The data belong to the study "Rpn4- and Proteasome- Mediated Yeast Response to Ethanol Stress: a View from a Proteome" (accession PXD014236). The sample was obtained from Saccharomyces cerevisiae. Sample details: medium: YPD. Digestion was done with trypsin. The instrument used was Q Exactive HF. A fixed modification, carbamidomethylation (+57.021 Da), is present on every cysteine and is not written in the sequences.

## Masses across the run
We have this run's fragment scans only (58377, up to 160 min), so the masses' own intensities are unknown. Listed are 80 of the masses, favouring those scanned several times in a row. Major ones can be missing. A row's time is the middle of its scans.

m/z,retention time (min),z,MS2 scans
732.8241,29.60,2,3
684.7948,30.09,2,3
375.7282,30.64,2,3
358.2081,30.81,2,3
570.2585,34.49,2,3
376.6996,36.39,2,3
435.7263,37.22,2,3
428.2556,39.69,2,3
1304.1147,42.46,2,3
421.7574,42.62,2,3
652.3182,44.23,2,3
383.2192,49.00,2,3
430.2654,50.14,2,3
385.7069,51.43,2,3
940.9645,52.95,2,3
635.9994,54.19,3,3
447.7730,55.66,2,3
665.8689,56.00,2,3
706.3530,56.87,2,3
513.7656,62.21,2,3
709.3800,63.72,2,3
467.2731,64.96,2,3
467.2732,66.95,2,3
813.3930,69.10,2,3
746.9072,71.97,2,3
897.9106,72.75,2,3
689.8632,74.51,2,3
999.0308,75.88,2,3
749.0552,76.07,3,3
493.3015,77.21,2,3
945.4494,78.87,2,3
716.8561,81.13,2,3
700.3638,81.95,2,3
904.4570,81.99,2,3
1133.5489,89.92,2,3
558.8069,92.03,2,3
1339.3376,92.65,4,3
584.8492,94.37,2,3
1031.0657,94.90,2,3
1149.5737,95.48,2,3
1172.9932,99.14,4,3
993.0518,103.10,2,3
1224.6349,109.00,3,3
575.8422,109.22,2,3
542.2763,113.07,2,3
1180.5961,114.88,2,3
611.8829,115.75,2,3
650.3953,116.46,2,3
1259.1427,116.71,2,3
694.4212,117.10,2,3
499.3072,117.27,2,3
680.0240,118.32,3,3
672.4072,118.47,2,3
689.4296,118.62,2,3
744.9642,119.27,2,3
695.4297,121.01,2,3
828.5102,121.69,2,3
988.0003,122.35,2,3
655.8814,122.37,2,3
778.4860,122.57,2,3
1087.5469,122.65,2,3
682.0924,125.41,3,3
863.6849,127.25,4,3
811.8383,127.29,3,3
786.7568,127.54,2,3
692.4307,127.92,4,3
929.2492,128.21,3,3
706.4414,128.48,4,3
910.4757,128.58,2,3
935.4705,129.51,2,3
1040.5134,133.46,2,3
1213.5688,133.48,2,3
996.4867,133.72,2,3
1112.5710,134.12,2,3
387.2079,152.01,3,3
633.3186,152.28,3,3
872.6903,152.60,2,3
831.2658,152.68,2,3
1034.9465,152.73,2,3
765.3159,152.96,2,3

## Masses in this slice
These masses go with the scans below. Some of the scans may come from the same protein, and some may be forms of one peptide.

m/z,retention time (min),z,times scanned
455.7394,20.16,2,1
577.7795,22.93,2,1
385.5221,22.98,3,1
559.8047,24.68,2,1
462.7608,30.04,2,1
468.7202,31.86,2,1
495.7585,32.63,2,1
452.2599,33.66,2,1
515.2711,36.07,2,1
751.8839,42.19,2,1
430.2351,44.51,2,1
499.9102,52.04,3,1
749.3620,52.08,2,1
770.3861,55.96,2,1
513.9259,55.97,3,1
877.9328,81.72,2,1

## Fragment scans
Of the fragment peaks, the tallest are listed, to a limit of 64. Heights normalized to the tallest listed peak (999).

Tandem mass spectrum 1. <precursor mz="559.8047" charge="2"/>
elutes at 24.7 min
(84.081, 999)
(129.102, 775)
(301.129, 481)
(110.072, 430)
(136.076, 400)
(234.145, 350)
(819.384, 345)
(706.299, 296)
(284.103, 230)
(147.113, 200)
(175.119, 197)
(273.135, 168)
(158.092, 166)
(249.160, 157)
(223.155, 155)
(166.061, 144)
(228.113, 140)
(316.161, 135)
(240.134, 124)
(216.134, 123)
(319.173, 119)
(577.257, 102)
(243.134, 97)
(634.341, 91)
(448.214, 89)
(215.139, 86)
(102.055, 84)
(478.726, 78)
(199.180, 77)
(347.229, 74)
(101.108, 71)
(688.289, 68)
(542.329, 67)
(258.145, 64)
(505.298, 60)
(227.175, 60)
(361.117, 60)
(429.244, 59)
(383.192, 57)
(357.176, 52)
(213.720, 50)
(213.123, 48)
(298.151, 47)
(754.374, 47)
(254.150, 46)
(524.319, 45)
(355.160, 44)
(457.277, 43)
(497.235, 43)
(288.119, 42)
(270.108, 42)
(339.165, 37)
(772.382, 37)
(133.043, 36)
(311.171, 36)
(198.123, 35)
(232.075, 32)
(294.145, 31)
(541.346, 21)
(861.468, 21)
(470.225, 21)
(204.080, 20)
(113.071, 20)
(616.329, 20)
First choice: KENIEGTISK
Reliability: very strong, 99%
From: Prefoldin subunit 2 (GIM4, P40005)
Explained peaks: [(84.081, "K-NH3 immonium"), (101.108, "a1"), (102.055, "E immonium"), (129.102, "y1-H2O"), (147.113, "y1"), (216.134, "y2-H2O"), (234.145, "y2"), (240.134, "b2-H2O"), (258.145, "b2"), (347.229, "y3"), (355.160, "b3-NH3"), (505.298, "y5"), (616.329, "y6-H2O"), (634.341, "y6"), (754.374, "b7-H2O"), (772.382, "b7"), (861.468, "y8")]

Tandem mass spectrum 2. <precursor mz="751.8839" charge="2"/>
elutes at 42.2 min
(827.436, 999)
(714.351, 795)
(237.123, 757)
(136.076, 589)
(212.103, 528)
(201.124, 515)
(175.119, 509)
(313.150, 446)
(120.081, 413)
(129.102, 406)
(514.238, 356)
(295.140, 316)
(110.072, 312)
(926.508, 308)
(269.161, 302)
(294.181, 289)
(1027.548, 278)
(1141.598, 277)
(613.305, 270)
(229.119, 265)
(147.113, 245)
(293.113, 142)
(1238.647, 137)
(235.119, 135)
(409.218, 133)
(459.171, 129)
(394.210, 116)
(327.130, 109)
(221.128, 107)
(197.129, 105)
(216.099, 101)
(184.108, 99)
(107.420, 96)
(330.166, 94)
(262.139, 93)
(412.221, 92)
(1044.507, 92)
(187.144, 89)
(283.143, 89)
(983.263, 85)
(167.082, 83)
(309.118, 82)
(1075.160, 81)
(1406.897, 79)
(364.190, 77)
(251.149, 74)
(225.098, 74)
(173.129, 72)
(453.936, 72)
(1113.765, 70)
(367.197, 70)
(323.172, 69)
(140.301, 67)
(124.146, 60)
First choice: TYPNTVLTVSHDR
Reliability: very strong, 99%
From: Protein GCN20 (GCN20, P43535)
Explained peaks: [(110.072, "H immonium"), (136.076, "Y immonium"), (173.129, "internal TV-CO"), (175.119, "y1"), (184.108, "internal PN-CO"), (201.124, "internal TV"), (212.103, "internal PN"), (216.099, "internal NT"), (225.098, "internal SH"), (237.123, "a2"), (295.140, "internal PNT-H2O"), (313.150, "internal PNT"), (412.221, "internal PNTV"), (514.238, "y4"), (613.305, "y5"), (714.351, "y6"), (827.436, "y7"), (926.508, "y8"), (1027.548, "y9"), (1141.598, "y10"), (1238.647, "y11")]

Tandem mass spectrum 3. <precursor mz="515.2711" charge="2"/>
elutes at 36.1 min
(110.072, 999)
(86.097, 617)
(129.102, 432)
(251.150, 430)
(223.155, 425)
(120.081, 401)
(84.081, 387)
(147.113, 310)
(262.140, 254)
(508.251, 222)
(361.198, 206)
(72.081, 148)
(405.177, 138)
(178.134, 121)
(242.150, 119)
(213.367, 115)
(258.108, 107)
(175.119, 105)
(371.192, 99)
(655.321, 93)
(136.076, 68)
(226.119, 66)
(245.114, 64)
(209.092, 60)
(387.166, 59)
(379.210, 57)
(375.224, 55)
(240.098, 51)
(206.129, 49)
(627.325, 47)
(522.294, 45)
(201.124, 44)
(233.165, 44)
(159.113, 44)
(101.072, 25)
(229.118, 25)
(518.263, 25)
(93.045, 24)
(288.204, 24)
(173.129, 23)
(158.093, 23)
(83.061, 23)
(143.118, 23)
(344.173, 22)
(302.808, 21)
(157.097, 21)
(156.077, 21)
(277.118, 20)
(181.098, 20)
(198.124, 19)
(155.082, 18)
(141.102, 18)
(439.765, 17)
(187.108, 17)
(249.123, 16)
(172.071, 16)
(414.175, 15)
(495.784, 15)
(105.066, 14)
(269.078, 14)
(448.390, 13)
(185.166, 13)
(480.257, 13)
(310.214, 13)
First choice: HLQEFIDK
Reliability: very strong, 99%
From: Protein GCN20 (GCN20, P43535)
Explained peaks: [(84.081, "K-NH3 immonium"), (86.097, "L/I immonium"), (101.072, "Q immonium"), (110.072, "H immonium"), (120.081, "F immonium"), (129.102, "y1-H2O"), (147.113, "y1"), (201.124, "internal ID-CO"), (223.155, "a2"), (229.118, "internal ID"), (240.098, "internal QE-H2O"), (242.150, "internal LQ"), (245.114, "y2-NH3"), (249.123, "internal EF-CO"), (251.150, "b2"), (258.108, "internal QE"), (262.140, "y2"), (277.118, "internal EF"), (361.198, "b3-H2O"), (371.192, "internal LQE"), (375.224, "y3"), (379.210, "b3"), (387.166, "internal QEF-H2O"), (405.177, "internal QEF"), (480.257, "a4"), (508.251, "b4"), (518.263, "internal LQEF"), (522.294, "y4"), (627.325, "a5"), (655.321, "b5")]

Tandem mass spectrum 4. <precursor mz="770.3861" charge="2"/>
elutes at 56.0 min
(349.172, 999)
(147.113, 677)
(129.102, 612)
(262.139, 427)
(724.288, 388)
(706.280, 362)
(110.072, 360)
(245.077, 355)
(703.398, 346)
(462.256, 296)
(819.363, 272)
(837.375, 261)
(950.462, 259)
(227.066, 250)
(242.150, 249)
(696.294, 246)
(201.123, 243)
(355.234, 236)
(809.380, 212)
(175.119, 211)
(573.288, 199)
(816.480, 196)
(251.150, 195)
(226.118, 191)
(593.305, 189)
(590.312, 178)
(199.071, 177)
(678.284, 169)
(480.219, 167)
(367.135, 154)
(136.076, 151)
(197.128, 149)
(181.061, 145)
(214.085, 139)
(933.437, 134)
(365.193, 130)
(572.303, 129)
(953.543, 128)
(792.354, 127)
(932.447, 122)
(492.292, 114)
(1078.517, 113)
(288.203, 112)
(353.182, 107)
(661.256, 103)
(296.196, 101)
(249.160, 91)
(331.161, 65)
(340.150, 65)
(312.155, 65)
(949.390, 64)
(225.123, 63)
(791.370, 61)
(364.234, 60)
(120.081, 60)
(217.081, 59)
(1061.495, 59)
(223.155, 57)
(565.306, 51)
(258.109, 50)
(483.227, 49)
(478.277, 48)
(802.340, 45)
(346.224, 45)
First choice: EDLDNHLIQISDK
Reliability: very strong, 99%
From: Protein GCN20 (GCN20, P43535)
Explained peaks: [(110.072, "H immonium"), (129.102, "y1-H2O"), (147.113, "y1"), (201.123, "internal IS"), (217.081, "a2"), (223.155, "internal HL-CO"), (227.066, "b2-H2O"), (242.150, "internal IQ"), (245.077, "b2"), (251.150, "internal HL"), (262.139, "y2"), (331.161, "y3-H2O"), (340.150, "b3-H2O"), (349.172, "y3"), (355.234, "internal LIQ"), (364.234, "internal HLI"), (365.193, "internal NHL"), (367.135, "internal DNH"), (462.256, "y4"), (478.277, "internal NHLI"), (480.219, "internal LDNH"), (492.292, "internal HLIQ"), (572.303, "y5-H2O"), (573.288, "y5-NH3"), (590.312, "y5"), (696.294, "a6"), (703.398, "y6"), (706.280, "b6-H2O"), (724.288, "b6"), (809.380, "a7"), (816.480, "y7"), (819.363, "b7-H2O"), (837.375, "b7"), (932.447, "b8-H2O"), (933.437, "b8-NH3"), (950.462, "b8"), (953.543, "y8"), (1061.495, "b9-NH3"), (1078.517, "b9")]

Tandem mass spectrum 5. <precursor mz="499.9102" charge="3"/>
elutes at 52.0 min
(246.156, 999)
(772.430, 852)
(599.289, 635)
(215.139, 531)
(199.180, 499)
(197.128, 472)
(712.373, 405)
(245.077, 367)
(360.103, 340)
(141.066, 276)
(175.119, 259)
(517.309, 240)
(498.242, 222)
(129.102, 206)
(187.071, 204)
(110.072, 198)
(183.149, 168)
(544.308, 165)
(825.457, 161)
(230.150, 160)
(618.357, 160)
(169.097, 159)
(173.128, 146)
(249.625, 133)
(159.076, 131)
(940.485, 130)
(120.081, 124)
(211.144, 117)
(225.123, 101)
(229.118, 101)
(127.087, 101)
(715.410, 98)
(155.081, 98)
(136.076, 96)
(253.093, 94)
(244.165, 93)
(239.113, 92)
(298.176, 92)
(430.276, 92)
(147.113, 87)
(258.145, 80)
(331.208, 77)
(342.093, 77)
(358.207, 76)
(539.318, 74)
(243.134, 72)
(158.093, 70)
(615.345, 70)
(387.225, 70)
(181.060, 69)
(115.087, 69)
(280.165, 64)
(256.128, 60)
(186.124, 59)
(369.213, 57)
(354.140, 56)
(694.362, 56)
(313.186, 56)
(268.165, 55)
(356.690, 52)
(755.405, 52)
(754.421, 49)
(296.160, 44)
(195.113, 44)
First choice: ELADEDLLTHDAR
Reliability: very strong, 99%
From: Zuotin (ZUO1, P32527)
Explained peaks: [(110.072, "H immonium"), (158.093, "y1-NH3"), (175.119, "y1"), (215.139, "a2"), (225.123, "b2-H2O"), (243.134, "b2"), (246.156, "y2"), (249.625, "y4(2+)"), (296.160, "b3-H2O"), (342.093, "internal DED-H2O"), (354.140, "internal THD"), (356.690, "y6(2+)"), (360.103, "internal DED"), (498.242, "y4"), (599.289, "y5"), (694.362, "y6-H2O"), (712.373, "y6"), (825.457, "y7"), (940.485, "y8")]

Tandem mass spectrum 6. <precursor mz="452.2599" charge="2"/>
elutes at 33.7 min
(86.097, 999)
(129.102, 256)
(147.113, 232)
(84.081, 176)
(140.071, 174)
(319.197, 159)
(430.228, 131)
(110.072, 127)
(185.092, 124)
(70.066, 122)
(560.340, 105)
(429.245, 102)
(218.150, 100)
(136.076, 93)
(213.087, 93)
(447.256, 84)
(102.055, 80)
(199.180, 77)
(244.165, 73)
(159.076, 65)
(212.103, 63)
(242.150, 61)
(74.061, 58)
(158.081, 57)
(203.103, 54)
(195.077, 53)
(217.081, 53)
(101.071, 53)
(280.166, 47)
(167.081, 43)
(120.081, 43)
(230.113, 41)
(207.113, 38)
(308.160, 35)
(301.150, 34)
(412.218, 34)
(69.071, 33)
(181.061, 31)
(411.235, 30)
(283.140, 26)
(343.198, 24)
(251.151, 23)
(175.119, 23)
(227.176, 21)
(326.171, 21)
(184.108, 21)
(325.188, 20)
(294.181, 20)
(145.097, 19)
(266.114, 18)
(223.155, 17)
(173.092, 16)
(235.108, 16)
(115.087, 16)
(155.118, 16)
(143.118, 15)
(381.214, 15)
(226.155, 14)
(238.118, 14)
First choice: ETLIQTAK
Reliability: very strong, 99%
From: Prefoldin subunit 2 (GIM4, P40005)
Explained peaks: [(74.061, "T immonium"), (84.081, "K-NH3 immonium"), (86.097, "L/I immonium"), (101.071, "Q immonium"), (102.055, "a1"), (129.102, "y1-H2O"), (145.097, "internal TA-CO"), (147.113, "y1"), (173.092, "internal TA"), (199.180, "internal LI-CO"), (203.103, "a2"), (212.103, "internal QT-H2O"), (213.087, "b2-H2O"), (218.150, "y2"), (227.176, "internal LI"), (230.113, "internal QT"), (242.150, "internal IQ"), (283.140, "internal QTA-H2O"), (301.150, "internal QTA"), (319.197, "y3"), (325.188, "internal IQT-H2O"), (326.171, "b3-H2O"), (343.198, "internal IQT"), (429.245, "y4-H2O"), (430.228, "y4-NH3"), (447.256, "y4"), (560.340, "y5")]

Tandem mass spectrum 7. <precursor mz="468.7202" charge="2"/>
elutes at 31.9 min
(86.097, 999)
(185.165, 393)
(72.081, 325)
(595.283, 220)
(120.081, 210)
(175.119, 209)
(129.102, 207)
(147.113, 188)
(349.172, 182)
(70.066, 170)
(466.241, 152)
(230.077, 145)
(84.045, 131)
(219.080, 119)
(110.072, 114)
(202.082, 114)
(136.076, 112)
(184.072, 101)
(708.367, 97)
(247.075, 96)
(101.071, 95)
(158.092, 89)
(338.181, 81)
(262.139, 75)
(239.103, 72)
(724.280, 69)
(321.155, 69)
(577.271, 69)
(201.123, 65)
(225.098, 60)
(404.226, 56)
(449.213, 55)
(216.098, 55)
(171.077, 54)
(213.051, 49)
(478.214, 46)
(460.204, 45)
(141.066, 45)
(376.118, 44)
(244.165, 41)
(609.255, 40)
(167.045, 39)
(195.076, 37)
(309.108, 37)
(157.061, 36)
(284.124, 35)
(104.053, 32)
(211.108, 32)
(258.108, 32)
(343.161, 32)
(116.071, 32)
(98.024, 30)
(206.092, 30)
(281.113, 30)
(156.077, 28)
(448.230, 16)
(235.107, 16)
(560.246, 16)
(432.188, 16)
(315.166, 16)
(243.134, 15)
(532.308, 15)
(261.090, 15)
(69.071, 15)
First choice: LVDMESDK
Reliability: very strong, 99%
From: Protein GCN20 (GCN20, P43535)
Explained peaks: [(72.081, "V immonium"), (84.045, "E-H2O immonium"), (86.097, "L/I immonium"), (104.053, "M immonium"), (129.102, "y1-H2O"), (147.113, "y1"), (185.165, "a2"), (262.139, "y2"), (349.172, "y3"), (376.118, "internal DME"), (460.204, "p-NH3(2+)"), (478.214, "y4"), (609.255, "y5"), (724.280, "y6")]

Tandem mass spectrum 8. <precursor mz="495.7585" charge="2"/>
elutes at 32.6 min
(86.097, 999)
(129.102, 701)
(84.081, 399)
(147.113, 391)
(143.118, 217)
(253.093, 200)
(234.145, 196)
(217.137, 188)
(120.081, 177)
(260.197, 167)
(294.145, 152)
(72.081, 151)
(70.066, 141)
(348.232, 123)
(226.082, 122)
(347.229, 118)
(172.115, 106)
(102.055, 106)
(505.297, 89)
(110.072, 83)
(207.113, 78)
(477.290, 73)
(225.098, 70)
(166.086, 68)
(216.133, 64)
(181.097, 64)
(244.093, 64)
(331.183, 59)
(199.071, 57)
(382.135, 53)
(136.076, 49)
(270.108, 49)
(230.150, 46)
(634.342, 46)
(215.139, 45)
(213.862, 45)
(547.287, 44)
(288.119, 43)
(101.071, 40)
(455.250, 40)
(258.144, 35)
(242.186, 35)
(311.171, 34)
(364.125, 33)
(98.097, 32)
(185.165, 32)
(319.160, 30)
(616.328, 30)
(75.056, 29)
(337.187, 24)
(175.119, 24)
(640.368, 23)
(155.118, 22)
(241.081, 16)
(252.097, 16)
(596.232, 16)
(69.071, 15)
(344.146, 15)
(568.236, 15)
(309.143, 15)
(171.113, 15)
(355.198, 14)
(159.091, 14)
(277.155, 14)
Relative to scan 1, the neutral mass is about 128.09 Da lighter. The peaks in common include scan 1's y1, y2, y3, y5 and y6.
First choice: ENIEGTISK
Reliability: very strong, 99%
From: Prefoldin subunit 2 (GIM4, P40005)
Explained peaks: [(84.081, "K-NH3 immonium"), (86.097, "L/I immonium"), (102.055, "a1"), (129.102, "y1-H2O"), (147.113, "y1"), (216.133, "y2-H2O"), (226.082, "b2-H2O"), (234.145, "y2"), (244.093, "b2"), (270.108, "internal EGT-H2O"), (288.119, "internal EGT"), (347.229, "y3"), (505.297, "y5"), (616.328, "y6-H2O"), (634.342, "y6")]

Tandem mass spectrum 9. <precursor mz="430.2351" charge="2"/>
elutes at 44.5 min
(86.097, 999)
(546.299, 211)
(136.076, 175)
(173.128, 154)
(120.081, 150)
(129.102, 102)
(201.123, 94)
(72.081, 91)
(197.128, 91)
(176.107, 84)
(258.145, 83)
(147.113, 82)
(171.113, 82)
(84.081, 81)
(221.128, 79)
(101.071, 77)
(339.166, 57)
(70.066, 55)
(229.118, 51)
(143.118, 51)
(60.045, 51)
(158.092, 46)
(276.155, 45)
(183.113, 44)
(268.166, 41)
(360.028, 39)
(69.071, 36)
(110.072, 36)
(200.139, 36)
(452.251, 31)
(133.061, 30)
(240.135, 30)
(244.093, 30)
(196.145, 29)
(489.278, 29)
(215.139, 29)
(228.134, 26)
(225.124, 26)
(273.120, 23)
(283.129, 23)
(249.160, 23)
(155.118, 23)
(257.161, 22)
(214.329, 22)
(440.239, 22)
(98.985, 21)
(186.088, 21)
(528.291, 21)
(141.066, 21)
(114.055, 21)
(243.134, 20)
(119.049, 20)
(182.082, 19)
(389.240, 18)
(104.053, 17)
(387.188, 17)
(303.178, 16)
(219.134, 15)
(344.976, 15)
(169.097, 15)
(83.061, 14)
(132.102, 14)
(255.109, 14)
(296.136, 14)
First choice: [Acetyl]-ASIGSQVR
Reliability: very weak, 30%
Other contenders: something else, moderate, 70%
From: Protein GCN20 (GCN20, P43535), if the peptide is right
Explained peaks: [(60.045, "S immonium"), (72.081, "V immonium"), (86.097, "L/I immonium"), (101.071, "Q immonium"), (114.055, "b1"), (158.092, "y1-NH3"), (240.135, "internal SIG-H2O"), (255.109, "internal GSQ-H2O"), (257.161, "y2-NH3"), (258.145, "internal SIG"), (273.120, "internal GSQ"), (489.278, "y4"), (528.291, "y5-H2O"), (546.299, "y5")]

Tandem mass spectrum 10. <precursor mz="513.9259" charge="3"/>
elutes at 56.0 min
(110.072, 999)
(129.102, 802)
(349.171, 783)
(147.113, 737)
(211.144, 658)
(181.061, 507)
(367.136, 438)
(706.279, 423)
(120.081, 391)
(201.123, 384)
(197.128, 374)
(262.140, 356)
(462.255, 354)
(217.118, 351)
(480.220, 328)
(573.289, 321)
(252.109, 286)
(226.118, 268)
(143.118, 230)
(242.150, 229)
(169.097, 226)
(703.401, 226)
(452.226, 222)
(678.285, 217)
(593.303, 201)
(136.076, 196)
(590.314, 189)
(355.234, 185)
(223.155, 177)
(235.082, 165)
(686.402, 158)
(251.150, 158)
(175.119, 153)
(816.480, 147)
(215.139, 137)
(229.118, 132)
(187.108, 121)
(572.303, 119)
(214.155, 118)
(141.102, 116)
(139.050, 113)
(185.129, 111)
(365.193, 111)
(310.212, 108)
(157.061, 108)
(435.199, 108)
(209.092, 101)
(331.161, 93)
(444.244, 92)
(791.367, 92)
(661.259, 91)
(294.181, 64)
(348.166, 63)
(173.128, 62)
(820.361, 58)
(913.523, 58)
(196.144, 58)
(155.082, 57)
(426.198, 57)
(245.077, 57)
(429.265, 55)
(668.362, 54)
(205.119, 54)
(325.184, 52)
Same neutral mass as scan 4, at another charge and at about the same time. Recurring here: that scan's b2, y1, y2, y3, y4, y5, y6 and y7.
First choice: EDLDNHLIQISDK
Reliability: very strong, 99%
From: Protein GCN20 (GCN20, P43535)
Explained peaks: [(110.072, "H immonium"), (129.102, "y1-H2O"), (147.113, "y1"), (245.077, "b2"), (262.140, "y2"), (331.161, "y3-H2O"), (349.171, "y3"), (355.234, "internal LIQ"), (365.193, "internal NHL"), (367.136, "internal DNH"), (444.244, "y4-H2O"), (462.255, "y4"), (480.220, "internal LDNH"), (572.303, "y5-H2O"), (573.289, "y5-NH3"), (590.314, "y5"), (703.401, "y6"), (706.279, "b6-H2O"), (816.480, "y7")]

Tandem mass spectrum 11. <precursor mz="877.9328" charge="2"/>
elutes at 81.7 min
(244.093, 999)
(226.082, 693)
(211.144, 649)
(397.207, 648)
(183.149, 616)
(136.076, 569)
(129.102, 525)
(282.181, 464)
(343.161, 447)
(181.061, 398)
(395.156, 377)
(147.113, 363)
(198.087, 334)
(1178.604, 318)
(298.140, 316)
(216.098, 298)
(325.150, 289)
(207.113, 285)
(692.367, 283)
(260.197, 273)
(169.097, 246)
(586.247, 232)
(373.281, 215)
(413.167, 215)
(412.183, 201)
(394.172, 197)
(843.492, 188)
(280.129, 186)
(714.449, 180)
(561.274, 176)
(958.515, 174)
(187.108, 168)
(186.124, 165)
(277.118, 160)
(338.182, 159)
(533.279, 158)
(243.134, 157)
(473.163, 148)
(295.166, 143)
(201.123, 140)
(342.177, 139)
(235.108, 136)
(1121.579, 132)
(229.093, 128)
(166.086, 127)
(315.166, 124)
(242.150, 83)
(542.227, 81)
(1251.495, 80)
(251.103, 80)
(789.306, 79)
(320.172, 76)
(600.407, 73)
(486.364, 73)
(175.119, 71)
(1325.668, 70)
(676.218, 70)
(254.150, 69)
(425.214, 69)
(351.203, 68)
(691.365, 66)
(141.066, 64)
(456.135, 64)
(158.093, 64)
First choice: QDVSFGYDENNLLLK
Reliability: very strong, 99%
From: Protein GCN20 (GCN20, P43535)
Explained peaks: [(129.102, "y1-H2O"), (136.076, "Y immonium"), (147.113, "y1"), (169.097, "internal VS-H2O"), (187.108, "internal VS"), (207.113, "internal SF-CO"), (216.098, "a2"), (226.082, "b2-H2O"), (229.093, "internal NN"), (235.108, "internal SF"), (244.093, "b2"), (260.197, "y2"), (315.166, "a3"), (325.150, "b3-H2O"), (342.177, "internal NNL"), (343.161, "b3"), (373.281, "y3"), (412.183, "b4-H2O"), (413.167, "b4-NH3"), (473.163, "internal DENN"), (486.364, "y4"), (600.407, "y5"), (714.449, "y6"), (843.492, "y7"), (958.515, "y8"), (1121.579, "y9"), (1178.604, "y10"), (1251.495, "b11-H2O"), (1325.668, "y11")]

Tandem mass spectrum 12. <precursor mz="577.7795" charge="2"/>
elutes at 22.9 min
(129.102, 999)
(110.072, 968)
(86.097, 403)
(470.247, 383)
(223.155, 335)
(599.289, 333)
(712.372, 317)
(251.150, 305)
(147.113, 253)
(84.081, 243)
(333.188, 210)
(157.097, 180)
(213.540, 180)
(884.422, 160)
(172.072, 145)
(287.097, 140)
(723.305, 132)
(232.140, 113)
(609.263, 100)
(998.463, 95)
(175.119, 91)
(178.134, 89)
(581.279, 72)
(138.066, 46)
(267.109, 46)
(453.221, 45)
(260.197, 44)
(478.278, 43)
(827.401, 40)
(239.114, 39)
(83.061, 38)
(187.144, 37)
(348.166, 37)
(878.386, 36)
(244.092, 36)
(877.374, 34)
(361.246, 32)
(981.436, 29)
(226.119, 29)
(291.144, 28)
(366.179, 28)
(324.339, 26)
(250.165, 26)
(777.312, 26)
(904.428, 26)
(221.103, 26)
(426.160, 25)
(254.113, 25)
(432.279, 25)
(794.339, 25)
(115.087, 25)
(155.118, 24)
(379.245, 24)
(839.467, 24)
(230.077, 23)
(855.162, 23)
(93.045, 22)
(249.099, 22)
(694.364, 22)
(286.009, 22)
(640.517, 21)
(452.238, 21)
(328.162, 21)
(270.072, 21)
First choice: GVNGDIEHTGR
Reliability: very strong, 99%
From: Protein GCN20 (GCN20, P43535)
Explained peaks: [(86.097, "L/I immonium"), (110.072, "H immonium"), (129.102, "a2"), (157.097, "b2"), (172.072, "internal NG"), (175.119, "y1"), (221.103, "internal HT-H2O"), (232.140, "y2"), (239.114, "internal HT"), (249.099, "internal EH-H2O"), (254.113, "b3-NH3"), (267.109, "internal EH"), (287.097, "internal NGD"), (291.144, "y5-H2O(2+)"), (328.162, "b4"), (333.188, "y3"), (426.160, "b5-NH3"), (452.238, "y4-H2O"), (453.221, "y4-NH3"), (470.247, "y4"), (581.279, "y5-H2O"), (599.289, "y5"), (694.364, "y6-H2O"), (712.372, "y6"), (827.401, "y7"), (884.422, "y8"), (981.436, "y9-NH3"), (998.463, "y9")]

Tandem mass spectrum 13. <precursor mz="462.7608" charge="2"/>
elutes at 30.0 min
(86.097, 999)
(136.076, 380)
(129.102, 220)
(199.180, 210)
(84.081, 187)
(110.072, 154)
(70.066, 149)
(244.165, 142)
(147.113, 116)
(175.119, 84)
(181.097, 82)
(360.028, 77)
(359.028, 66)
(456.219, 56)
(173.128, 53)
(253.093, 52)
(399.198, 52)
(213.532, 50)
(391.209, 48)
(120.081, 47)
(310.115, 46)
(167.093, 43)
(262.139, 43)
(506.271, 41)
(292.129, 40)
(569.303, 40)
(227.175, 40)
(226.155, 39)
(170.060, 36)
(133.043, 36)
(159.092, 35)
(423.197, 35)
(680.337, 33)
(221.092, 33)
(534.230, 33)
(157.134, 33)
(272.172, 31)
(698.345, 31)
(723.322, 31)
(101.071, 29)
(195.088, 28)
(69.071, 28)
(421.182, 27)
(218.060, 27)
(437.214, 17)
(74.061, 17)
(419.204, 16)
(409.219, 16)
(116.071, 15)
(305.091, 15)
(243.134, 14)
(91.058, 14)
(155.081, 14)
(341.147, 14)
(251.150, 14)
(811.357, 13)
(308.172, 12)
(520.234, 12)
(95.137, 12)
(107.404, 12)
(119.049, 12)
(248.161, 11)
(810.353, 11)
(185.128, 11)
First choice: IIELGHDK
Reliability: very strong, 99%
From: Prefoldin subunit 2 (GIM4, P40005)
Explained peaks: [(84.081, "K-NH3 immonium"), (86.097, "L/I immonium"), (110.072, "H immonium"), (129.102, "y1-H2O"), (147.113, "y1"), (167.093, "internal GH-CO"), (195.088, "internal GH"), (199.180, "a2"), (227.175, "b2"), (243.134, "internal IE"), (253.093, "internal HD"), (262.139, "y2"), (308.172, "internal LGH"), (310.115, "internal GHD"), (399.198, "y3"), (423.197, "internal LGHD"), (437.214, "internal ELGH"), (456.219, "y4"), (569.303, "y5"), (680.337, "y6-H2O"), (698.345, "y6")]

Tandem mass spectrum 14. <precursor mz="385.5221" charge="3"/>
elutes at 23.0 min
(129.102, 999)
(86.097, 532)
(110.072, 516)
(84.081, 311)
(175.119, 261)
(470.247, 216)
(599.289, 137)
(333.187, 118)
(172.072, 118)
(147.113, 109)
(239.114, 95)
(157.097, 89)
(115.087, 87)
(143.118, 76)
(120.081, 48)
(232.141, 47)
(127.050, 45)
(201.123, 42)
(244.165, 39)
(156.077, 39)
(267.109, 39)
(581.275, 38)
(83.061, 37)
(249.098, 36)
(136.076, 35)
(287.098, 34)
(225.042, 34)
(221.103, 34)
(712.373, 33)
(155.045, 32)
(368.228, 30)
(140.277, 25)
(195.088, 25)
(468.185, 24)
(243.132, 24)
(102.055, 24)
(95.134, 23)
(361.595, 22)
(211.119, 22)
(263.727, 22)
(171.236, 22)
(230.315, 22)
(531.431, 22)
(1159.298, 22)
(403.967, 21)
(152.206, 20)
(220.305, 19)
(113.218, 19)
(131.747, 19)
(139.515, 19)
Same neutral mass as scan 12, at another charge and at about the same time. Recurring here: that scan's b2, y1, y2, y3, y4, y5 and y6.
First choice: GVNGDIEHTGR
Reliability: very strong, 99%
From: Protein GCN20 (GCN20, P43535)
Explained peaks: [(86.097, "L/I immonium"), (102.055, "E immonium"), (110.072, "H immonium"), (129.102, "a2"), (157.097, "b2"), (172.072, "internal NG"), (175.119, "y1"), (211.119, "internal HT-CO"), (221.103, "internal HT-H2O"), (232.141, "y2"), (239.114, "internal HT"), (243.132, "internal IE"), (249.098, "internal EH-H2O"), (267.109, "internal EH"), (287.098, "internal NGD"), (333.187, "y3"), (470.247, "y4"), (581.275, "y5-H2O"), (599.289, "y5"), (712.373, "y6")]

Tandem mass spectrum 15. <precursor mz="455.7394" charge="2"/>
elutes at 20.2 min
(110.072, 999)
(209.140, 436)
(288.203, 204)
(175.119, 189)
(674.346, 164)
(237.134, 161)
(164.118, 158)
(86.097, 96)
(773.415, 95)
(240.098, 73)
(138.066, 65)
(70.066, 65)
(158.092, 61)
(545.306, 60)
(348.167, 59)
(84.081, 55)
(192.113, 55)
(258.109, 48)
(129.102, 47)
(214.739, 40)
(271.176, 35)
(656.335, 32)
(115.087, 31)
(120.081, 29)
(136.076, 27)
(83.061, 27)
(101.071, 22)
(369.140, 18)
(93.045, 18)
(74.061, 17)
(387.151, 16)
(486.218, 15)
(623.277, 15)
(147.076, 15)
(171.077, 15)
First choice: HVEQELR
Reliability: very strong, 99%
From: Protein GCN20 (GCN20, P43535)
Explained peaks: [(86.097, "L/I immonium"), (101.071, "Q immonium"), (110.072, "H immonium"), (158.092, "y1-NH3"), (175.119, "y1"), (209.140, "a2"), (237.134, "b2"), (240.098, "internal EQ-H2O"), (258.109, "internal EQ"), (271.176, "y2-NH3"), (288.203, "y2"), (348.167, "b3-H2O"), (369.140, "internal EQE-H2O"), (387.151, "internal EQE"), (486.218, "internal VEQE"), (545.306, "y4"), (623.277, "b5"), (656.335, "y5-H2O"), (674.346, "y5"), (773.415, "y6")]

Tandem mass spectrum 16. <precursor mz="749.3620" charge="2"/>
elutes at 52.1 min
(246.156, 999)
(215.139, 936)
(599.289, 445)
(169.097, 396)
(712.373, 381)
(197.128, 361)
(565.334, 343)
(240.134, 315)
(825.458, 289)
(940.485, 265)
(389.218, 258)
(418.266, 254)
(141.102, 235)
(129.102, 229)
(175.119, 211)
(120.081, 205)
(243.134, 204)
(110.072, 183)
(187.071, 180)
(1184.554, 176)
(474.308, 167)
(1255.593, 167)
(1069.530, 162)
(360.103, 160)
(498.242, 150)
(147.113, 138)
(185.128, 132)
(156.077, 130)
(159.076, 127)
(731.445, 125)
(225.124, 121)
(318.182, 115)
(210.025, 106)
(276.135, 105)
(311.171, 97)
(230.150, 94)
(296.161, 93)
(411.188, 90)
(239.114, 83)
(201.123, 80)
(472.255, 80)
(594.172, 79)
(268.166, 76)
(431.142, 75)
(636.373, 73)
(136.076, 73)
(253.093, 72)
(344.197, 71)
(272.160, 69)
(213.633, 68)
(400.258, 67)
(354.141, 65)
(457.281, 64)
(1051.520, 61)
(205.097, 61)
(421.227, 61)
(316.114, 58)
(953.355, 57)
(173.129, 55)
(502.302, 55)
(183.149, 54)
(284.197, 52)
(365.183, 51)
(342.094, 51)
Same neutral mass as scan 5, at another charge and at about the same time. Shared peaks include that scan's b2, y1, y2, y4, y5, y6, y7 and y8.
First choice: ELADEDLLTHDAR
Reliability: very strong, 99%
From: Zuotin (ZUO1, P32527)
Explained peaks: [(110.072, "H immonium"), (159.076, "internal AD-CO"), (175.119, "y1"), (185.128, "internal LA"), (187.071, "internal AD"), (215.139, "a2"), (225.124, "b2-H2O"), (239.114, "internal TH"), (243.134, "b2"), (246.156, "y2"), (253.093, "internal HD"), (296.161, "b3-H2O"), (316.114, "internal ADE"), (342.094, "internal DED-H2O"), (354.141, "internal THD"), (360.103, "internal DED"), (411.188, "b4-H2O"), (431.142, "internal ADED"), (498.242, "y4"), (599.289, "y5"), (712.373, "y6"), (825.458, "y7"), (940.485, "y8"), (1051.520, "y9-H2O"), (1069.530, "y9"), (1184.554, "y10"), (1255.593, "y11")]

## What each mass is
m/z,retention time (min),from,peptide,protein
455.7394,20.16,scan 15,HVEQELR,GCN20
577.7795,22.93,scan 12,GVNGDIEHTGR,GCN20
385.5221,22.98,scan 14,GVNGDIEHTGR,GCN20
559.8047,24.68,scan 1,KENIEGTISK,GIM4
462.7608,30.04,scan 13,IIELGHDK,GIM4
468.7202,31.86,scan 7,LVDMESDK,GCN20
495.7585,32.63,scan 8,ENIEGTISK,GIM4
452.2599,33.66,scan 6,ETLIQTAK,GIM4
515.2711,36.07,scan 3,HLQEFIDK,GCN20
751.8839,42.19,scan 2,TYPNTVLTVSHDR,GCN20
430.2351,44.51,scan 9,[Acetyl]-ASIGSQVR (only a guess),"GCN20, if the peptide is right"
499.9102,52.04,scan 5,ELADEDLLTHDAR,ZUO1
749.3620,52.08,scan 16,ELADEDLLTHDAR,ZUO1
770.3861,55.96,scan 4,EDLDNHLIQISDK,GCN20
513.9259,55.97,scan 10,EDLDNHLIQISDK,GCN20
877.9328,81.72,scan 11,QDVSFGYDENNLLLK,GCN20

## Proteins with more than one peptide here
- Scans 1, 6, 8 and 13: 4 peptides of Prefoldin subunit 2 (GIM4, P40005). These scans cover residues 26-33, 76-85 and 88-95 of its 111 residues.
- Scans 2, 3, 4, 7, 10, 11, 12, 14 and 15: 7 peptides of Protein GCN20 (GCN20, P43535). These scans cover residues 121-131, 260-266, 322-342, 412-424, 477-484 and 535-549 of its 752 residues. Scan 9 may belong here too.